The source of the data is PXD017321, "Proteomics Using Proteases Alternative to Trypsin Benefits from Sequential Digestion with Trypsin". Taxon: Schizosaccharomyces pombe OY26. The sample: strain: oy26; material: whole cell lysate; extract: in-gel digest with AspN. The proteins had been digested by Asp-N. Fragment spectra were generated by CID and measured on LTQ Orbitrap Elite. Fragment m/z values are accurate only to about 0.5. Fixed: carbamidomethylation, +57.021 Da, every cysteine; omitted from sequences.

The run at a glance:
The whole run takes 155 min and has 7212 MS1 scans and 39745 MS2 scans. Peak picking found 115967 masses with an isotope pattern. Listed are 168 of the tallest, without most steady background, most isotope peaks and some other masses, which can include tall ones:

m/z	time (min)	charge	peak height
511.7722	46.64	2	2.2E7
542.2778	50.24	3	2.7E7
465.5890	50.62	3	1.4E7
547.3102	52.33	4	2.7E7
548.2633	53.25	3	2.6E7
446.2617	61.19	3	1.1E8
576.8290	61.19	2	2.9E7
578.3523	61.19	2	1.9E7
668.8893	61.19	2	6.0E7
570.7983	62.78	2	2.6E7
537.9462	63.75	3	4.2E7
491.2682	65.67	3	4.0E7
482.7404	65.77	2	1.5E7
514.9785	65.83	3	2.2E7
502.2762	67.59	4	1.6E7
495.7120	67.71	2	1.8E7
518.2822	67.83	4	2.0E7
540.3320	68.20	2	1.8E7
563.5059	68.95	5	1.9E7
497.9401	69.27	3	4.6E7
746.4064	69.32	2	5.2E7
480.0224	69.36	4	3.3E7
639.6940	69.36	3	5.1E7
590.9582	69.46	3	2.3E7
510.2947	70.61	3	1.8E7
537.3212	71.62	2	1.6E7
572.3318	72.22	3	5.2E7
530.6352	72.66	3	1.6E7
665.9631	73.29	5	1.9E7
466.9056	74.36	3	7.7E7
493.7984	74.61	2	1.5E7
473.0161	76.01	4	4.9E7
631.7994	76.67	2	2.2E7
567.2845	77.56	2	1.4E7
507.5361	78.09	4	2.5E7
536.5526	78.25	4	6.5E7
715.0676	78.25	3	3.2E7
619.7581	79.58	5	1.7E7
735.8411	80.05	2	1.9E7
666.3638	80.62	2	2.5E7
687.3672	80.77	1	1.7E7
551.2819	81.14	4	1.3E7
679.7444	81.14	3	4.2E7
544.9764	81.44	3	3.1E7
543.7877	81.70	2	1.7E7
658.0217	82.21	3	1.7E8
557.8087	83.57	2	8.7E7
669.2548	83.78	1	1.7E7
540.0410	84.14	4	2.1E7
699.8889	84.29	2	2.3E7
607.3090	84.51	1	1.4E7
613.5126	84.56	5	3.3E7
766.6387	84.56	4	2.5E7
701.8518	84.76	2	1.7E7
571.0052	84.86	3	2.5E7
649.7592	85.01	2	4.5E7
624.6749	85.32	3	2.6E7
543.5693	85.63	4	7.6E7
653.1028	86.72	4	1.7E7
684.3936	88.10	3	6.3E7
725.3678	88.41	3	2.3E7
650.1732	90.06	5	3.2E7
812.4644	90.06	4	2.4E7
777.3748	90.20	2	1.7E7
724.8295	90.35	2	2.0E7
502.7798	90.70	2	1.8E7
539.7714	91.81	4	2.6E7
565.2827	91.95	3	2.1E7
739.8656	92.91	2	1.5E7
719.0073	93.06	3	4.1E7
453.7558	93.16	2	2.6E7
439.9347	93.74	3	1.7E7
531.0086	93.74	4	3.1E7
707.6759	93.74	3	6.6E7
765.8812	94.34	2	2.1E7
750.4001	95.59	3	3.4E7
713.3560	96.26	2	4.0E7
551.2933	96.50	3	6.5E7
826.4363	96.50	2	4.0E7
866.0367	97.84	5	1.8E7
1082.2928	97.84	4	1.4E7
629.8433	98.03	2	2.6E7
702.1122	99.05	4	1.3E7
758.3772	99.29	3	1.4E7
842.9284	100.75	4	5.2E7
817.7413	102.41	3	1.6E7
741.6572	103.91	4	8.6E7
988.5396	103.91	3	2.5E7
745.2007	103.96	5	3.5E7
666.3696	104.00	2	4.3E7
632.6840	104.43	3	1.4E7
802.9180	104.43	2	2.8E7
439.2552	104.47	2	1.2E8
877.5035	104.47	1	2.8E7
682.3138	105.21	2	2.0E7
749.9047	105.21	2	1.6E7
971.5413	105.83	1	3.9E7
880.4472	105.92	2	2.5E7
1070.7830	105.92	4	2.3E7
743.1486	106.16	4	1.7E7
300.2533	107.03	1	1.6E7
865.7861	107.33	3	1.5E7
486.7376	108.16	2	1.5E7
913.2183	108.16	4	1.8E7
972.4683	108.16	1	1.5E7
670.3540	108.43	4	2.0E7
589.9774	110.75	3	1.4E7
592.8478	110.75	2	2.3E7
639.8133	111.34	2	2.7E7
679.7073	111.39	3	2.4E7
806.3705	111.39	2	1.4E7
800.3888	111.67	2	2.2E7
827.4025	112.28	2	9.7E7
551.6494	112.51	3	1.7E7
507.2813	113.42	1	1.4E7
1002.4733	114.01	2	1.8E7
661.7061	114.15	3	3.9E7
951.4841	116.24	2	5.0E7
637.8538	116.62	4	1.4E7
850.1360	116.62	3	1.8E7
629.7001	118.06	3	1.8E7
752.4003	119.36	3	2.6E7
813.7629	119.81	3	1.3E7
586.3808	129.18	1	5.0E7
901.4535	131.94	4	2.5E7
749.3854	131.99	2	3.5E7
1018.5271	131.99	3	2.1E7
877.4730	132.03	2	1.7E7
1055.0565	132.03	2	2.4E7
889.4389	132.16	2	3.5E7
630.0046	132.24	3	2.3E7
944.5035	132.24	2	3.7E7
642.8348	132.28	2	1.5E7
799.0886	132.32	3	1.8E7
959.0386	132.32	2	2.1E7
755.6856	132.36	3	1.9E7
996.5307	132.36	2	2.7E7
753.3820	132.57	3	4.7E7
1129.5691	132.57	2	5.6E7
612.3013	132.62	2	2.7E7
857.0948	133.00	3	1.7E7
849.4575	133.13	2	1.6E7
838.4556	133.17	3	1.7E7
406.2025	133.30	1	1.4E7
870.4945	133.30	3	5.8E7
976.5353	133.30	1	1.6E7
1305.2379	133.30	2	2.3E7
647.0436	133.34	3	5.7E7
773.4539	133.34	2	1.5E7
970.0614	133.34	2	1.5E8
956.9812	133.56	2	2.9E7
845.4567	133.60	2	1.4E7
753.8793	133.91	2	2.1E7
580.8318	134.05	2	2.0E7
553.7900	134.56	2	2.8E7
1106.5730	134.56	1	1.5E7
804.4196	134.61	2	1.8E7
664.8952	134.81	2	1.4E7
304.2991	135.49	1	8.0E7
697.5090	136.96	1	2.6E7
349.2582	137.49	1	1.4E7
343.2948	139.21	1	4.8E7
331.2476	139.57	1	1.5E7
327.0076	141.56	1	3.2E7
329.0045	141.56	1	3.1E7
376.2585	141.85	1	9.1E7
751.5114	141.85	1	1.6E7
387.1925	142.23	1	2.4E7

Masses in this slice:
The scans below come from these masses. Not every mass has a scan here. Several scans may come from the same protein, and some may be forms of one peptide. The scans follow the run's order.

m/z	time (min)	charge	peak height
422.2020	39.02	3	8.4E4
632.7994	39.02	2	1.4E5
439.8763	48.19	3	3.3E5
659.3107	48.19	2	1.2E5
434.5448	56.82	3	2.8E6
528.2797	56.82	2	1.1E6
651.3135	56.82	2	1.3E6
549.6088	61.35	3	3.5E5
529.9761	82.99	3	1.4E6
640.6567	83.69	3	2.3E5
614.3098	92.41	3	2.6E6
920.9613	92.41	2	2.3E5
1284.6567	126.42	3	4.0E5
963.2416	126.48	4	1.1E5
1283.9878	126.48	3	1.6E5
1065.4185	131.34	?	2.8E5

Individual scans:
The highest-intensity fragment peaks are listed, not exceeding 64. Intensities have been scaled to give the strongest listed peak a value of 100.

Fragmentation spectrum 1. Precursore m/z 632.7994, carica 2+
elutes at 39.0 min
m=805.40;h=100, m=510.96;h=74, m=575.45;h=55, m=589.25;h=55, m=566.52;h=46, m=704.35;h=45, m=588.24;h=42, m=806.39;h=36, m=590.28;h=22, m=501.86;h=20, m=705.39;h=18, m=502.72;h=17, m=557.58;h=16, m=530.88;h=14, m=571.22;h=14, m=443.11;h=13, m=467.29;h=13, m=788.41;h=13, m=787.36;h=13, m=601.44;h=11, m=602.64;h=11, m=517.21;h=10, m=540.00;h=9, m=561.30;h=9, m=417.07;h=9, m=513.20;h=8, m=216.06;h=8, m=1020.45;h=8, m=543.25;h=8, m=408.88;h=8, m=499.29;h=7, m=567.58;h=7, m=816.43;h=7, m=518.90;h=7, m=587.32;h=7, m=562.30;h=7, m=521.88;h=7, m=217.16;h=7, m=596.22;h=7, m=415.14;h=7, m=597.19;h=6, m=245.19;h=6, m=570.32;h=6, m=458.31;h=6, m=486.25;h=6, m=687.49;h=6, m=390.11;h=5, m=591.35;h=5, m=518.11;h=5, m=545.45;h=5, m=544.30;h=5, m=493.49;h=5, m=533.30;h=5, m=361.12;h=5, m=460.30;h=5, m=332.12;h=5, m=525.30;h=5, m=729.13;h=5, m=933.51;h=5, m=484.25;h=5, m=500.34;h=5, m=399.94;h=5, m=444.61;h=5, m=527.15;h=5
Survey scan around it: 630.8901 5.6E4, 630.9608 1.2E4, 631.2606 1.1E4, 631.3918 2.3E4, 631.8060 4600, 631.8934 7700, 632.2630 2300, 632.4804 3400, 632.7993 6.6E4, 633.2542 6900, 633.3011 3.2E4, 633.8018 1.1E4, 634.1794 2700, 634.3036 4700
Labelled peaks: y7+ at 805.40; y9++ at 510.96; y10++ at 575.45; y10-H2O++ at 566.52; y6+ at 704.35; y7+ iso1 at 806.39; y9-H2O++ at 501.86; y6+ iso1 at 705.39; b10++ at 530.88; b4-NH3+ at 443.11; y8++ at 467.29; y7-NH3+ at 788.41; y7-H2O+ at 787.36; b5+ at 561.30; y9+ at 1020.45; b5-H2O+ at 543.25; b2+ at 245.19; y4+ at 533.30; b4+ at 460.30; b3+ at 332.12; y8+ at 933.51
Match: DESKTNGRTAW
Certainty: 0.99
From: Ornithine aminotransferase car2 (car2, Q9P7L5)

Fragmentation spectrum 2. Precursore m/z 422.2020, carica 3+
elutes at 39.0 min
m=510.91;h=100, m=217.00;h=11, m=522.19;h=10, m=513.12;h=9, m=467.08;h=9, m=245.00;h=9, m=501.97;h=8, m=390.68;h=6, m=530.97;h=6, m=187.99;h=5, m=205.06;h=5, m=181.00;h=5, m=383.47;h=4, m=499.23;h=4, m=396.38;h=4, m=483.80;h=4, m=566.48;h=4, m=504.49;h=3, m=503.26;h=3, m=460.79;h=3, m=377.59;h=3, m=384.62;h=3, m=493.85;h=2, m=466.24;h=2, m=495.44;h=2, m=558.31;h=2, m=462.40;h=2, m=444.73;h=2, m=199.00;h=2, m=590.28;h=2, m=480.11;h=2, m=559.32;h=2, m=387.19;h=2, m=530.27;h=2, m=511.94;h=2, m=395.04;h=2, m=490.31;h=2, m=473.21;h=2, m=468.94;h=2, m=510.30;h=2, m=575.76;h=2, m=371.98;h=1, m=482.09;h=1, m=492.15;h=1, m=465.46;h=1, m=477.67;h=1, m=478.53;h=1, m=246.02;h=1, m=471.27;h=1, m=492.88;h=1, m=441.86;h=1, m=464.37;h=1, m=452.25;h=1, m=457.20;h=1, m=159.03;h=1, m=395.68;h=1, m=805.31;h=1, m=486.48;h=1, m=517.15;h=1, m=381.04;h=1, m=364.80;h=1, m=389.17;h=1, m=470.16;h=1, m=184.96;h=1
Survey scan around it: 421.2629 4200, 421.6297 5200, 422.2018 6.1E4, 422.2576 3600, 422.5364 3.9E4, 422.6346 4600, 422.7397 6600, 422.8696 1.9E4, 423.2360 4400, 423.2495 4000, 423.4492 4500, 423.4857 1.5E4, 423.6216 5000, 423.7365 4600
The same neutral mass as scan 1, in a different charge state and at about the same time. Recurring here: that scan's b2+, b10++, y8++ and y9++.
Labelled peaks: y9++ at 510.91; a2+ at 217.00; b10-NH3++ or b10-H2O++ at 522.19; y8++ at 467.08; b2+ at 245.00; y9-H2O++ at 501.97; b10++ at 530.97; y1+ at 205.06; b9++ at 495.44; b8++ at 444.73
Match: DESKTNGRTAW
Certainty: 0.99
From: Ornithine aminotransferase car2 (car2, Q9P7L5)

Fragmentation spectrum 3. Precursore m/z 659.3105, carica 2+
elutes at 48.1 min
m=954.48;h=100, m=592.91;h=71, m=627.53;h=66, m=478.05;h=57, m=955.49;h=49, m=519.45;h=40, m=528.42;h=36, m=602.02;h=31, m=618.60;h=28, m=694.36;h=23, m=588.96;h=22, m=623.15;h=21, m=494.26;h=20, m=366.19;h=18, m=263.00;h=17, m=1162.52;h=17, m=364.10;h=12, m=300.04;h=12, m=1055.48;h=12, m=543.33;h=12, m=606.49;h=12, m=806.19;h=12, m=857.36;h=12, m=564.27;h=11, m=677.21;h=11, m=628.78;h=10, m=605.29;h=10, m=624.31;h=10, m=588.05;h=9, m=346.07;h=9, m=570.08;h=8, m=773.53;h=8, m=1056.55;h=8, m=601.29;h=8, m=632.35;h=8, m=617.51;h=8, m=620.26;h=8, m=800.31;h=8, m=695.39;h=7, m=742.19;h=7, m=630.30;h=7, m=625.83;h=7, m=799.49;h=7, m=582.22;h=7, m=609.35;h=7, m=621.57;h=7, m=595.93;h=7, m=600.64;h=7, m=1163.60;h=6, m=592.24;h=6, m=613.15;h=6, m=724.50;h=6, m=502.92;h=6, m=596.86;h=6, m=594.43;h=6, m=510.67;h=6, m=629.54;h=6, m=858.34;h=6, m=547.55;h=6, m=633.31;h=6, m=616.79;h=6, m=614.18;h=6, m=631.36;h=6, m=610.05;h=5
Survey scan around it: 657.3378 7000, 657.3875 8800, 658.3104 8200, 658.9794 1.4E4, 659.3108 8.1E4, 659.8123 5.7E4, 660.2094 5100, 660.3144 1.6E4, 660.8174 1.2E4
Labelled peaks: y8+ at 954.48; y10-H2O++ at 592.91; y8++ at 478.05; y8+ iso1 at 955.49; y9-H2O++ at 519.45; y9++ at 528.42; y10++ at 602.02; y6+ at 694.36; y4+ at 494.26; y3+ at 366.19; b2+ at 263.00; b10+ at 1162.52; b3+ at 364.10; y9+ at 1055.48; b7-H2O+ at 806.19; y7+ at 857.36; b6-H2O+ at 677.21; y5-H2O+ at 605.29; b3-H2O+ at 346.07; y9+ iso1 at 1056.55; y6+ iso1 at 695.39; b10+ iso1 at 1163.60; y7+ iso1 at 858.34
Match: DM(+15.99)TPYAEKPIH
Certainty: 0.99
From: Ornithine aminotransferase car2 (car2, Q9P7L5)

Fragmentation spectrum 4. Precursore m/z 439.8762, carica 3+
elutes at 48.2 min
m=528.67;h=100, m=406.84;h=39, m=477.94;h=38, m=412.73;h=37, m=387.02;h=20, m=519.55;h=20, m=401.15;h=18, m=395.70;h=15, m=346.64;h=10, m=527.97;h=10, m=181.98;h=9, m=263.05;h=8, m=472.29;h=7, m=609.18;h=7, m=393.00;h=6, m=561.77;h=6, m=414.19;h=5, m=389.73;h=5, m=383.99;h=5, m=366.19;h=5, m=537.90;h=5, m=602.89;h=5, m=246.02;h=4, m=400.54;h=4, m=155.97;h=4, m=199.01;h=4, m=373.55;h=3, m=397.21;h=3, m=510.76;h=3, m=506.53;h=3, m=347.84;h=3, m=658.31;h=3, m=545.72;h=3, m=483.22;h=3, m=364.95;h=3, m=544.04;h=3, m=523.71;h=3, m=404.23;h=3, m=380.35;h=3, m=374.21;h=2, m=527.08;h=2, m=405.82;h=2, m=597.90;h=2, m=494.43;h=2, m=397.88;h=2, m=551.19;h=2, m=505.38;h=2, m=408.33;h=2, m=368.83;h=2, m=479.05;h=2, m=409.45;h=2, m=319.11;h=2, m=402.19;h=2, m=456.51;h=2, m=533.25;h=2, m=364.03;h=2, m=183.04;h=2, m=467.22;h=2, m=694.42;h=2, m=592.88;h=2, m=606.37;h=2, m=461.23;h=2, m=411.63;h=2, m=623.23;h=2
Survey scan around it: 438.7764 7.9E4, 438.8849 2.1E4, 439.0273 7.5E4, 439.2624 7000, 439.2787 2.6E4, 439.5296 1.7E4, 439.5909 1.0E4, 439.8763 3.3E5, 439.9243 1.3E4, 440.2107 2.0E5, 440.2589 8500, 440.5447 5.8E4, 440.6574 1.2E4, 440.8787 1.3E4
Same neutral mass as scan 3, in a different charge state and at about the same time. Recurring here: scan 3's b2+, y3+, y4+, y8++ and y9++.
Labelled peaks: y9++ at 528.67; y8++ at 477.94; b7++ at 412.73; y9-H2O++ at 519.55; y10-H2O+++ at 395.70; y9-H2O+++ at 346.64; b2+ at 263.05; y3+ at 366.19; y1+ at 155.97; y4+ at 494.43
Match: DM(+15.99)TPYAEKPIH
Certainty: 0.99
From: Ornithine aminotransferase car2 (car2, Q9P7L5)

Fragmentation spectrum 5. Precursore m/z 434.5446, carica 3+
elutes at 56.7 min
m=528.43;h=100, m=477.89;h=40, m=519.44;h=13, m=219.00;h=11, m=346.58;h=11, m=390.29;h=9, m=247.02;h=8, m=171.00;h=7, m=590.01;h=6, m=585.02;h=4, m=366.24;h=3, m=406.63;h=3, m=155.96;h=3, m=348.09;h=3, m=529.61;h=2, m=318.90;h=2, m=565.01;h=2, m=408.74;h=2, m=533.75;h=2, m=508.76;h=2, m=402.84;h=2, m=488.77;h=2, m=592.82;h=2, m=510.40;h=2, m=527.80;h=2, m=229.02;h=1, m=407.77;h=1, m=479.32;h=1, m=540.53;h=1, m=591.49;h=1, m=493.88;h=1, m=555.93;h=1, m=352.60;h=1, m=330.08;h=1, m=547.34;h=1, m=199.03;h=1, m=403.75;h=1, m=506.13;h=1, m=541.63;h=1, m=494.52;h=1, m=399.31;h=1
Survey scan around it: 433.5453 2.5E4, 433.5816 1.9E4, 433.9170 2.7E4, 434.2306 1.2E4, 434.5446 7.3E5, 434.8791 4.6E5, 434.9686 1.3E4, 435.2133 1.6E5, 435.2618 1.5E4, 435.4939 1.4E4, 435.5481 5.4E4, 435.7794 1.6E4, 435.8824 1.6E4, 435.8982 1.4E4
Compared with scan 3, this peptide measures about 15.99 Da lighter. Recurring here: that scan's y3+, y8++ and y9++. Moved by the same mass: scan 3's b2+ to 247.02.
Labelled peaks: y9++ at 528.43; y8++ at 477.89; y9-H2O++ at 519.44; a2+ at 219.00; y9-H2O+++ at 346.58; y10-H2O+++ at 390.29; b2+ at 247.02; y3+ at 366.24; y1+ at 155.96
Match: DMTPYAEKPIH
Certainty: 0.99
From: Ornithine aminotransferase car2 (car2, Q9P7L5)

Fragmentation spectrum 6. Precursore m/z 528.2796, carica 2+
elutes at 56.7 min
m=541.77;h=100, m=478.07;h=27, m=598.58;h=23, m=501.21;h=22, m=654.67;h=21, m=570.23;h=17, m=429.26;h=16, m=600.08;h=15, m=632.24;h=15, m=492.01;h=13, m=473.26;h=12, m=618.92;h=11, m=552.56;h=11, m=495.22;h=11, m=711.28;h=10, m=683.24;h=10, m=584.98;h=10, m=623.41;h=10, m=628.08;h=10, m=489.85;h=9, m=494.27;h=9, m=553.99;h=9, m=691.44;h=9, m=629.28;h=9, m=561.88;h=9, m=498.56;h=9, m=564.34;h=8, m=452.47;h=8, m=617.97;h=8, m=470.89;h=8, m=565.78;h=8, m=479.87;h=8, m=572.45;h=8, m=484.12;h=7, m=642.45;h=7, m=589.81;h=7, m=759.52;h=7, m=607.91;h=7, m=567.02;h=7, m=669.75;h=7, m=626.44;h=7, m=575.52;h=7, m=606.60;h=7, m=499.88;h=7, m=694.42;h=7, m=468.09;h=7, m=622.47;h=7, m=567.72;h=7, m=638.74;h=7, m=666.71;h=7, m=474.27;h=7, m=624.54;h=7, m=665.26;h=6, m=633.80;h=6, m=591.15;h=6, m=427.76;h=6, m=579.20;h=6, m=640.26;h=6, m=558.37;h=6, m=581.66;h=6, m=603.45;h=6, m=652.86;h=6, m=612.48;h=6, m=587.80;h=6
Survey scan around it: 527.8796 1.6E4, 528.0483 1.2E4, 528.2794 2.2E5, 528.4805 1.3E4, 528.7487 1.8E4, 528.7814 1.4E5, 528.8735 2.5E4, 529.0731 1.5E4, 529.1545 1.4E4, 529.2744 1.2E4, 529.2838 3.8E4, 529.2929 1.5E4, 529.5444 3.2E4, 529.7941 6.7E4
Labelled peaks: y5+ at 623.41; y4+ at 494.27; y6+ at 694.42
Match: TPYAEKPIH
Certainty: 0.70
Could also be: anything else (0.30)
From: Ornithine aminotransferase car2 (car2, Q9P7L5), if the peptide is right

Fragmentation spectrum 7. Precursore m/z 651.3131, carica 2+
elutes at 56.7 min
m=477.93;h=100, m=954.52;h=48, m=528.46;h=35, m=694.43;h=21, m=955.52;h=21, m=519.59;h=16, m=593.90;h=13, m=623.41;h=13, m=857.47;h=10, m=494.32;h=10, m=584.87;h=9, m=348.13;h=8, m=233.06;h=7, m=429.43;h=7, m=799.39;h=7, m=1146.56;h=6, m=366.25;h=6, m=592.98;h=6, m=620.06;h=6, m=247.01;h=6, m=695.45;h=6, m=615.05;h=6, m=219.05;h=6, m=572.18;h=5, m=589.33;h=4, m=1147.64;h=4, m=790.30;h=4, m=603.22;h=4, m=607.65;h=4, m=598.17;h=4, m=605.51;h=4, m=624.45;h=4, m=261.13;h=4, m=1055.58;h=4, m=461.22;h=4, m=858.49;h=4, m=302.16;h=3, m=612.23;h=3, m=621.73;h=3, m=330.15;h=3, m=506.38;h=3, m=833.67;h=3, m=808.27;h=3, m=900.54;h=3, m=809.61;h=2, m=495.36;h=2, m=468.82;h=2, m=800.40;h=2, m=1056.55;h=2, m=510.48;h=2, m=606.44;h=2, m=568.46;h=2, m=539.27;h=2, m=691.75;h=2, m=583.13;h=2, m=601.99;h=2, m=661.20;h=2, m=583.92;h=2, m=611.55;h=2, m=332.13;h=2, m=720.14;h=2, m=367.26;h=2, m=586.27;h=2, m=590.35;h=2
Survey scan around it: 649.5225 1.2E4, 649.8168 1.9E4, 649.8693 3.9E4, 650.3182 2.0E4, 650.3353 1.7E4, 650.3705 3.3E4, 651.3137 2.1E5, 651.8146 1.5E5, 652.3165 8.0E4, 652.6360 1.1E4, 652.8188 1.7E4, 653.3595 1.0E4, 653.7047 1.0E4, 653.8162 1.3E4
The same neutral mass as scan 5, at another charge and at about the same time. Shared peaks include scan 5's b2+, y3+, y8++ and y9++.
Labelled peaks: y8++ at 477.93; y8+ at 954.52; y9++ at 528.46; y6+ at 694.43; y8+ iso1 at 955.52; y9-H2O++ at 519.59; y10++ at 593.90; y5+ at 623.41; y7+ at 857.47; y4+ at 494.32; y10-H2O++ at 584.87; b3+ at 348.13; b10+ at 1146.56; y3+ at 366.25; b2+ at 247.01; y6+ iso1 at 695.45; a2+ at 219.05; b10+ iso1 at 1147.64; b7-H2O+ at 790.30; y5+ iso1 at 624.45; y9+ at 1055.58; y7+ iso1 at 858.49; b3-H2O+ at 330.15; b7+ at 808.27; y4+ iso1 at 495.36; y9+ iso1 at 1056.55; b6-H2O+ at 661.20; y3+ iso1 at 367.26
Match: DMTPYAEKPIH
Certainty: 0.99
From: Ornithine aminotransferase car2 (car2, Q9P7L5)

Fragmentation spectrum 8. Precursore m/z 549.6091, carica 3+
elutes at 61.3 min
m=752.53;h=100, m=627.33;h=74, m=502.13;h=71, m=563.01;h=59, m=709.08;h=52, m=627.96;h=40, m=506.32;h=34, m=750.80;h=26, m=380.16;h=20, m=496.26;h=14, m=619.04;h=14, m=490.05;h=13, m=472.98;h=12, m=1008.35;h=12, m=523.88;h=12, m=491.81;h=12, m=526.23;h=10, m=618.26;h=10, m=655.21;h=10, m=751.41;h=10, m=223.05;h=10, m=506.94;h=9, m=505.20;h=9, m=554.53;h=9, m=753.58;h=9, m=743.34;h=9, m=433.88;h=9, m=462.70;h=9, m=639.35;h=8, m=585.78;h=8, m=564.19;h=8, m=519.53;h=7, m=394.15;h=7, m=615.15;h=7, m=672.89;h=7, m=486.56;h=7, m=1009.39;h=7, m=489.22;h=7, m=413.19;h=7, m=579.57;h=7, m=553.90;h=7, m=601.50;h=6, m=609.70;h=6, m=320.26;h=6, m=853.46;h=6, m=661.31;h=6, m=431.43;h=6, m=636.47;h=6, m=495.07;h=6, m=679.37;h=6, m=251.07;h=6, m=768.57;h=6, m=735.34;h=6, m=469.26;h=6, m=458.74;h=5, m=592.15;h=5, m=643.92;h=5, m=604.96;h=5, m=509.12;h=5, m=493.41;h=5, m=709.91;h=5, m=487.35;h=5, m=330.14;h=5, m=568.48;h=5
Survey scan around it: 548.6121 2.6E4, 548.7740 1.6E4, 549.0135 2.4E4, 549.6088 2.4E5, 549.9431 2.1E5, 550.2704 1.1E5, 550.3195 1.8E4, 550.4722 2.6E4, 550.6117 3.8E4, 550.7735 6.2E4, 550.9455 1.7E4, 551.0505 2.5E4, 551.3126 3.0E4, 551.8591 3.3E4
Labelled peaks: y13++ at 752.53; y11++ at 627.33; y13+++ at 502.13; y10++ at 563.01; y12++ at 709.08; y9++ at 506.32; b13++ at 750.80; y12+++ at 472.98; b8+ at 1008.35; y5+ at 526.23; b11++ or b5-H2O+ at 618.26; b4-H2O+ or b8++ at 505.20; y13-H2O++ at 743.34; y8++ at 462.70; y6+ at 639.35; b3+ at 394.15; b8+ iso1 at 1009.39; b5+ at 636.47; y7+ at 768.57; y4+ at 469.26
Match: (+42.01)-TSYELSRELGGHKQ
Certainty: 0.99
From: Ubiquitin homeostasis protein lub1 (lub1, O94289)

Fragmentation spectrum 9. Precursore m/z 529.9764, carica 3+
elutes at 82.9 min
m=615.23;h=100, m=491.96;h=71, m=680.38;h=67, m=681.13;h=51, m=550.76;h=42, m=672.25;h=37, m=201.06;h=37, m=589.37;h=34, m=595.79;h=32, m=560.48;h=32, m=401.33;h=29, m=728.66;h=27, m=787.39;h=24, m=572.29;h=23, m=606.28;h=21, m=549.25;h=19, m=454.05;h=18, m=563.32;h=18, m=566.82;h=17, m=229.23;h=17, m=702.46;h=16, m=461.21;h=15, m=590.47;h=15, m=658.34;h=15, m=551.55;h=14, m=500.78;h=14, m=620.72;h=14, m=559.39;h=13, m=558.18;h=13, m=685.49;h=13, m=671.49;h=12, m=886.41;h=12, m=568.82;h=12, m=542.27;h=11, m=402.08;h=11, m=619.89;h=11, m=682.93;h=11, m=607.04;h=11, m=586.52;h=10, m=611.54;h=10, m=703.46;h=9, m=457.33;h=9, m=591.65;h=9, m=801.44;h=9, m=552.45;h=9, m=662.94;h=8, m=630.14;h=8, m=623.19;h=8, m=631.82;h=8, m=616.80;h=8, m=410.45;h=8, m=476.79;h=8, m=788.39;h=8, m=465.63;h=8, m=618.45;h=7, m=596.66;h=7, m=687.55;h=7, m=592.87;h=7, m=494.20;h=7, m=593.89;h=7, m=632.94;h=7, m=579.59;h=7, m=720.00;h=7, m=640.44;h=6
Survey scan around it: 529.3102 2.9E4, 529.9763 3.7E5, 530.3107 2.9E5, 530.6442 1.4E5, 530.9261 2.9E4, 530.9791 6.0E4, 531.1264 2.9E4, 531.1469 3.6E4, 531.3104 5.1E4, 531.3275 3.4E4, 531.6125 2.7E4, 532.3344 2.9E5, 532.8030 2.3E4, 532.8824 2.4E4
Labelled peaks: y11++ at 615.23; y12++ at 680.38; y10++ at 550.76; b12++ at 672.25; a2+ at 201.06; y5+ at 589.37; y7++ at 401.33; b13++ at 728.66; b7+ at 787.39; y5-NH3+ at 572.29; y6+ at 702.46; y4+ at 461.21; y5+ iso1 at 590.47; b6+ at 658.34; b8+ at 886.41; y6+ iso1 at 703.46; y7+ at 801.44; b12-H2O++ at 662.94; y11+++ at 410.45; b7+ iso1 at 788.39; y8++ at 465.63; b6-H2O+ at 640.44
Match: DLMKGIEVIKKSLN
Certainty: 0.99
From: Ornithine aminotransferase car2 (car2, Q9P7L5)

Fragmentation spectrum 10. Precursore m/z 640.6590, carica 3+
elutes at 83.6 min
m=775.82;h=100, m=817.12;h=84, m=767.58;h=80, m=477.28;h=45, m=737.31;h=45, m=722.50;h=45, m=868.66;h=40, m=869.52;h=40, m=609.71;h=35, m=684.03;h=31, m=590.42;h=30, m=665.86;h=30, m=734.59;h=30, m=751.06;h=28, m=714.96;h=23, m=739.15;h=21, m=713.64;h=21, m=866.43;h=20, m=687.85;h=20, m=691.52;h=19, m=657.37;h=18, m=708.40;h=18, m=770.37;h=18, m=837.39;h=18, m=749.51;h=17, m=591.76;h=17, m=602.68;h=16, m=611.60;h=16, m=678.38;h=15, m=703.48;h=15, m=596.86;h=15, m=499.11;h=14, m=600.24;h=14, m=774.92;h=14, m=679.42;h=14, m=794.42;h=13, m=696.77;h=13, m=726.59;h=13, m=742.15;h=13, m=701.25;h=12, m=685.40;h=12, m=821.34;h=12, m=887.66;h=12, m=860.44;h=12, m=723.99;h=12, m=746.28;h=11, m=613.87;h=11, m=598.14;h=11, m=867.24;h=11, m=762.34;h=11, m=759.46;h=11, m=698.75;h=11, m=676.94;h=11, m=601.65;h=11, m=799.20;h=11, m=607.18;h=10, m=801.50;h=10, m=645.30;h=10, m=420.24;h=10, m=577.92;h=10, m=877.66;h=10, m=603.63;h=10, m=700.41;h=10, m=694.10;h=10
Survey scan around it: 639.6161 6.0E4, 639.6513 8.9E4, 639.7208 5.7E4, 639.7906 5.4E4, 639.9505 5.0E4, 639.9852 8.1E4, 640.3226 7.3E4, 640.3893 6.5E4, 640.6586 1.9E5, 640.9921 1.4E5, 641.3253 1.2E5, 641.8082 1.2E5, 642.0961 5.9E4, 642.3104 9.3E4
Labelled peaks: y15++ at 775.82; y5+ at 477.28; b13++ at 722.50; b11++ at 609.71; y6+ at 590.42; b12++ at 665.86; b14++ at 751.06; y7+ at 703.48; b15++ at 794.42; y4+ at 420.24
Match: DVRGVCSISNELIGSASR
Certainty: 0.90
From: Ubiquitin homeostasis protein lub1 (lub1, O94289)

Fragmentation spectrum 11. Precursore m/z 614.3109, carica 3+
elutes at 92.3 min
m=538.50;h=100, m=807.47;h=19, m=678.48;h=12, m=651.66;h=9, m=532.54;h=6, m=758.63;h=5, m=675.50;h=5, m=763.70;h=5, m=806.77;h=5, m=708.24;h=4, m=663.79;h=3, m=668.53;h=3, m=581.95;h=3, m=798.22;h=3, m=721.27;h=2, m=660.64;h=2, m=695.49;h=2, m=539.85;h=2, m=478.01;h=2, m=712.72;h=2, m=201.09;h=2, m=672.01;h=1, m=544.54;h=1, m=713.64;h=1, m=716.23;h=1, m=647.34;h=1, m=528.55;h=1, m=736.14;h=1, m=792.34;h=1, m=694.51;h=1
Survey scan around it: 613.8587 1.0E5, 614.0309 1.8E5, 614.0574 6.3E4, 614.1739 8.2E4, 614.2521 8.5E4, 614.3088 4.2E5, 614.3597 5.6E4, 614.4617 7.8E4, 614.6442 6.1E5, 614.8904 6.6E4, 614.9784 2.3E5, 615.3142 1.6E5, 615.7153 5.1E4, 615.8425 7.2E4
Labelled peaks: y14+++ at 538.50; y11++ at 651.66; y13++ at 758.63; y14++ at 806.77; y12++ at 708.24
Match: DLPTIDMTPYAEKPIH
Certainty: 0.90
From: Ornithine aminotransferase car2 (car2, Q9P7L5)

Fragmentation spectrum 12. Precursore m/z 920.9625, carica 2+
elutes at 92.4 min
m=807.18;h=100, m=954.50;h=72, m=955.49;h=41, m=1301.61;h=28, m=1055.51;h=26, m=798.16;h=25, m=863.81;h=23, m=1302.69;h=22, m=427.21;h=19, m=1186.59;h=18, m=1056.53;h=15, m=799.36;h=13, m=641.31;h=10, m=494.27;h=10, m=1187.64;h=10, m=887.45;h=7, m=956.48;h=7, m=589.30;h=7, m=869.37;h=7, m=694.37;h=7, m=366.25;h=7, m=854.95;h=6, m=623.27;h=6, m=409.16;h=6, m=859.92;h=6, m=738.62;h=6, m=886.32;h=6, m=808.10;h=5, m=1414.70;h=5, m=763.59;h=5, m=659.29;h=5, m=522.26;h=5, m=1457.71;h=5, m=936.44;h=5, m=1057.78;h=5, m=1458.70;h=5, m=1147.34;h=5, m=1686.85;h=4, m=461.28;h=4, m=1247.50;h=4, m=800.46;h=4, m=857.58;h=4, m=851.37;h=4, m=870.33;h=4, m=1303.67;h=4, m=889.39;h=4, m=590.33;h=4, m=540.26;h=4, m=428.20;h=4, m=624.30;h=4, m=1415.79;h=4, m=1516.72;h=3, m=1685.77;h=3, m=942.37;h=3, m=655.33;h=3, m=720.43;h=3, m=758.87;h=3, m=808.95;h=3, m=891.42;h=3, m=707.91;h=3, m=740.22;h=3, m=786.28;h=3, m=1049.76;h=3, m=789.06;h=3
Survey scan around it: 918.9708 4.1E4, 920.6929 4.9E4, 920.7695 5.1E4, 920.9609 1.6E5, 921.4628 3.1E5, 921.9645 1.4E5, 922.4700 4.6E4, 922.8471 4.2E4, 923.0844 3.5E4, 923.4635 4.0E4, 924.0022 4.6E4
Against scan 7, the neutral mass is about 539.30 Da heavier. Shared peaks include scan 7's y3+, y4+, y5+, y6+, y7+, y8+ and y9+. Moved by the same mass, divided by the ion's charge: scan 7's b2+ to 786.28 (b7+ here), b3+ to 887.45 (b8+ here), b10+ to 1685.77 (b15+ here), y10++ to 863.81 (y15++ here).
Labelled peaks: y14++ at 807.18; y8+ at 954.50; y8+ iso1 at 955.49; y11+ at 1301.61; y9+ at 1055.51; y14-H2O++ at 798.16; y15++ at 863.81; y11+ iso1 at 1302.69; b4+ at 427.21; y10+ at 1186.59; y9+ iso1 at 1056.53; y4+ at 494.27; y10+ iso1 at 1187.64; b8+ at 887.45; b8-H2O+ at 869.37; y6+ at 694.37; y3+ at 366.25; y5+ at 623.27; b4-H2O+ at 409.16; y12+ at 1414.70; b5-H2O+ at 522.26; b13-H2O+ at 1457.71; y8-H2O+ at 936.44; b15+ iso1 at 1686.85; y7+ at 857.58; b8-H2O+ iso1 at 870.33; b5+ at 540.26; b4+ iso1 at 428.20; y12+ iso1 at 1415.79; b15+ at 1685.77; b6+ at 655.33; y12++ at 707.91; b7+ at 786.28
Match: DLPTIDMTPYAEKPIH
Certainty: 0.99
From: Ornithine aminotransferase car2 (car2, Q9P7L5)

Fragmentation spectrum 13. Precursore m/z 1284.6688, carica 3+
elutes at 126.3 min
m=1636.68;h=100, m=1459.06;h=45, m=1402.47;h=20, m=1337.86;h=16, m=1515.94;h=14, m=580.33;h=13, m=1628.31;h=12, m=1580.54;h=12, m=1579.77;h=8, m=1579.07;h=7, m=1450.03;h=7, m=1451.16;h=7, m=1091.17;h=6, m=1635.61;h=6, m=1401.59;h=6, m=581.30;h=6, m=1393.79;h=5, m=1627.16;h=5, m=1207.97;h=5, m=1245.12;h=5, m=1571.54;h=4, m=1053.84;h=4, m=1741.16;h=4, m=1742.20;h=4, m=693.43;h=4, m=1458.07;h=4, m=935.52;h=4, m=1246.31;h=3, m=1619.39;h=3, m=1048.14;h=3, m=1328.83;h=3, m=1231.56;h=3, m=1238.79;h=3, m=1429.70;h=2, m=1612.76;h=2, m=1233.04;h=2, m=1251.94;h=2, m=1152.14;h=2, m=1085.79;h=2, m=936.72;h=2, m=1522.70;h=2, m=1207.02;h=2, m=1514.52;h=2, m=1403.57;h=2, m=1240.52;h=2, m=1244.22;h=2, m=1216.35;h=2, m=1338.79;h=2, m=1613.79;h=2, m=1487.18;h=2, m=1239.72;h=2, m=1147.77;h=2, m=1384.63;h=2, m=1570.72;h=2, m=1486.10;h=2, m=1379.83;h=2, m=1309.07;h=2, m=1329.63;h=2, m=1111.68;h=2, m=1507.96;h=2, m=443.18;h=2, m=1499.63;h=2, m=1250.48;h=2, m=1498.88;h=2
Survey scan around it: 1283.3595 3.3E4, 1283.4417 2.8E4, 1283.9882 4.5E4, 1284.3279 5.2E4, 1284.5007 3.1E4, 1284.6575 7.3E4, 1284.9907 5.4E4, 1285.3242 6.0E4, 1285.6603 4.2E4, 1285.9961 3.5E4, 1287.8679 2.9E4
Labelled peaks: b29++ at 1636.68; b26++ at 1459.06; b25++ at 1402.47; b24++ at 1337.86; b27++ at 1515.94; y5+ at 580.33; b28++ at 1579.77; y28++ at 1635.61; y5+ iso1 at 581.30; y8+ at 935.52; b24-H2O++ at 1328.83; b15+ at 1612.76; b15+ iso1 at 1613.79
Match: DGQAPLKLPYNATENPYQAAN(+0.98)RFLELNQLPLSYT as its M+1 isotope
Certainty: 0.30
Could also be: DGQAPLKLPYNATEN(+0.98)PYQAANRFLELNQLPLSYT as its M+1 isotope (0.25); DGQAPLKLPYN(+0.98)ATENPYQAANRFLELNQLPLSYT as its M+1 isotope (0.20); DGQAPLKLPYNATENPYQ(+0.98)AANRFLELNQLPLSYT as its M+1 isotope (0.10); anything else (0.15)
From: Ubiquitin homeostasis protein lub1 (lub1, O94289), if the peptide is right

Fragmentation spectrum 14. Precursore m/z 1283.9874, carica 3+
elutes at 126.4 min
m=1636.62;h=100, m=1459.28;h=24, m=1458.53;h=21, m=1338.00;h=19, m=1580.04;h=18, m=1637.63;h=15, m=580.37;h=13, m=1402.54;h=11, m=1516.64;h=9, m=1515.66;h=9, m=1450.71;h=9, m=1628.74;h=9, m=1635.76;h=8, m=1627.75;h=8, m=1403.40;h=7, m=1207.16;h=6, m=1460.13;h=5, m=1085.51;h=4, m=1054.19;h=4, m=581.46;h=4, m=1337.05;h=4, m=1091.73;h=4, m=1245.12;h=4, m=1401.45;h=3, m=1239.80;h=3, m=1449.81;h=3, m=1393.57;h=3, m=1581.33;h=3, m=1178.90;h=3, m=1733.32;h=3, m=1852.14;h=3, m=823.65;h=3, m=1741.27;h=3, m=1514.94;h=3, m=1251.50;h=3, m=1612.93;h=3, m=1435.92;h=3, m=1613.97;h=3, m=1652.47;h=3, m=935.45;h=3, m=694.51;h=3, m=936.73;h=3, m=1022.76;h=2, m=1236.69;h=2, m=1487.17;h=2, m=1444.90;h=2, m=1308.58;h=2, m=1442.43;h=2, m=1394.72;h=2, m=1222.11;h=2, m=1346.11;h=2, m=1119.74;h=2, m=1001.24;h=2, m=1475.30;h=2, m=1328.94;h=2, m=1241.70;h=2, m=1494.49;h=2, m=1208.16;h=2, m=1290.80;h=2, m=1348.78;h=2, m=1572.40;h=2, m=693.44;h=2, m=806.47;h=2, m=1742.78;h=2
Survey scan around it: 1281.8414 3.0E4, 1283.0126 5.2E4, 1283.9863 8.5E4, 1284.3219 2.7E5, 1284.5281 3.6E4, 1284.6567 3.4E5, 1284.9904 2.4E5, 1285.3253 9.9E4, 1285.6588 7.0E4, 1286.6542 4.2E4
Labelled peaks: b26++ at 1458.53; y5+ at 580.37; b27++ at 1515.66; b29++ at 1635.76; b22++ at 1207.16; y5+ iso1 at 581.46; b8+ at 823.65; b15+ at 1612.93; b15+ iso1 at 1613.97; y8+ at 935.45; y19++ at 1119.74; b18++ at 1001.24; y11+ at 1290.80; b8-NH3+ at 806.47
Match: DGQAPLKLPYNATENPYQAANRFLELNQLPLSYT
Certainty: 0.90
From: Ubiquitin homeostasis protein lub1 (lub1, O94289)

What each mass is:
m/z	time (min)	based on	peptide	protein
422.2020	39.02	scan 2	DESKTNGRTAW	car2
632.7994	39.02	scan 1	DESKTNGRTAW	car2
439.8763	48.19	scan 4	DM(+15.99)TPYAEKPIH	car2
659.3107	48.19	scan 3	DM(+15.99)TPYAEKPIH	car2
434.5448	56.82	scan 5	DMTPYAEKPIH	car2
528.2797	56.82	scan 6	TPYAEKPIH (uncertain)	car2, if the peptide is right
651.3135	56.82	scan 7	DMTPYAEKPIH	car2
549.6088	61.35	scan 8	(+42.01)-TSYELSRELGGHKQ	lub1
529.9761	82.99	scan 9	DLMKGIEVIKKSLN	car2
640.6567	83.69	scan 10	DVRGVCSISNELIGSASR	lub1
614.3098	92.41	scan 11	DLPTIDMTPYAEKPIH	car2
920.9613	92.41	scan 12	DLPTIDMTPYAEKPIH	car2
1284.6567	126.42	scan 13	DGQAPLKLPYNATENPYQAAN(+0.98)RFLELNQLPLSYT as its M+1 isotope (only a guess)	lub1, if the peptide is right
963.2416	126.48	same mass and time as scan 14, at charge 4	DGQAPLKLPYNATENPYQAANRFLELNQLPLSYT	lub1
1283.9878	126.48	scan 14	DGQAPLKLPYNATENPYQAANRFLELNQLPLSYT	lub1
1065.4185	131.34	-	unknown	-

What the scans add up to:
- Scans 1, 2, 3, 4, 5, 7, 9, 11 and 12: 4 peptides of Ornithine aminotransferase car2 (car2, Q9P7L5). These scans cover residues 366-376 and 409-438 of its 438 residues. Scan 6 may belong here too.
- Scans 8, 10 and 14: 3 peptides of Ubiquitin homeostasis protein lub1 (lub1, O94289). These scans cover residues 2-33 and 394-427 of its 718 residues. Scan 13 may belong here too.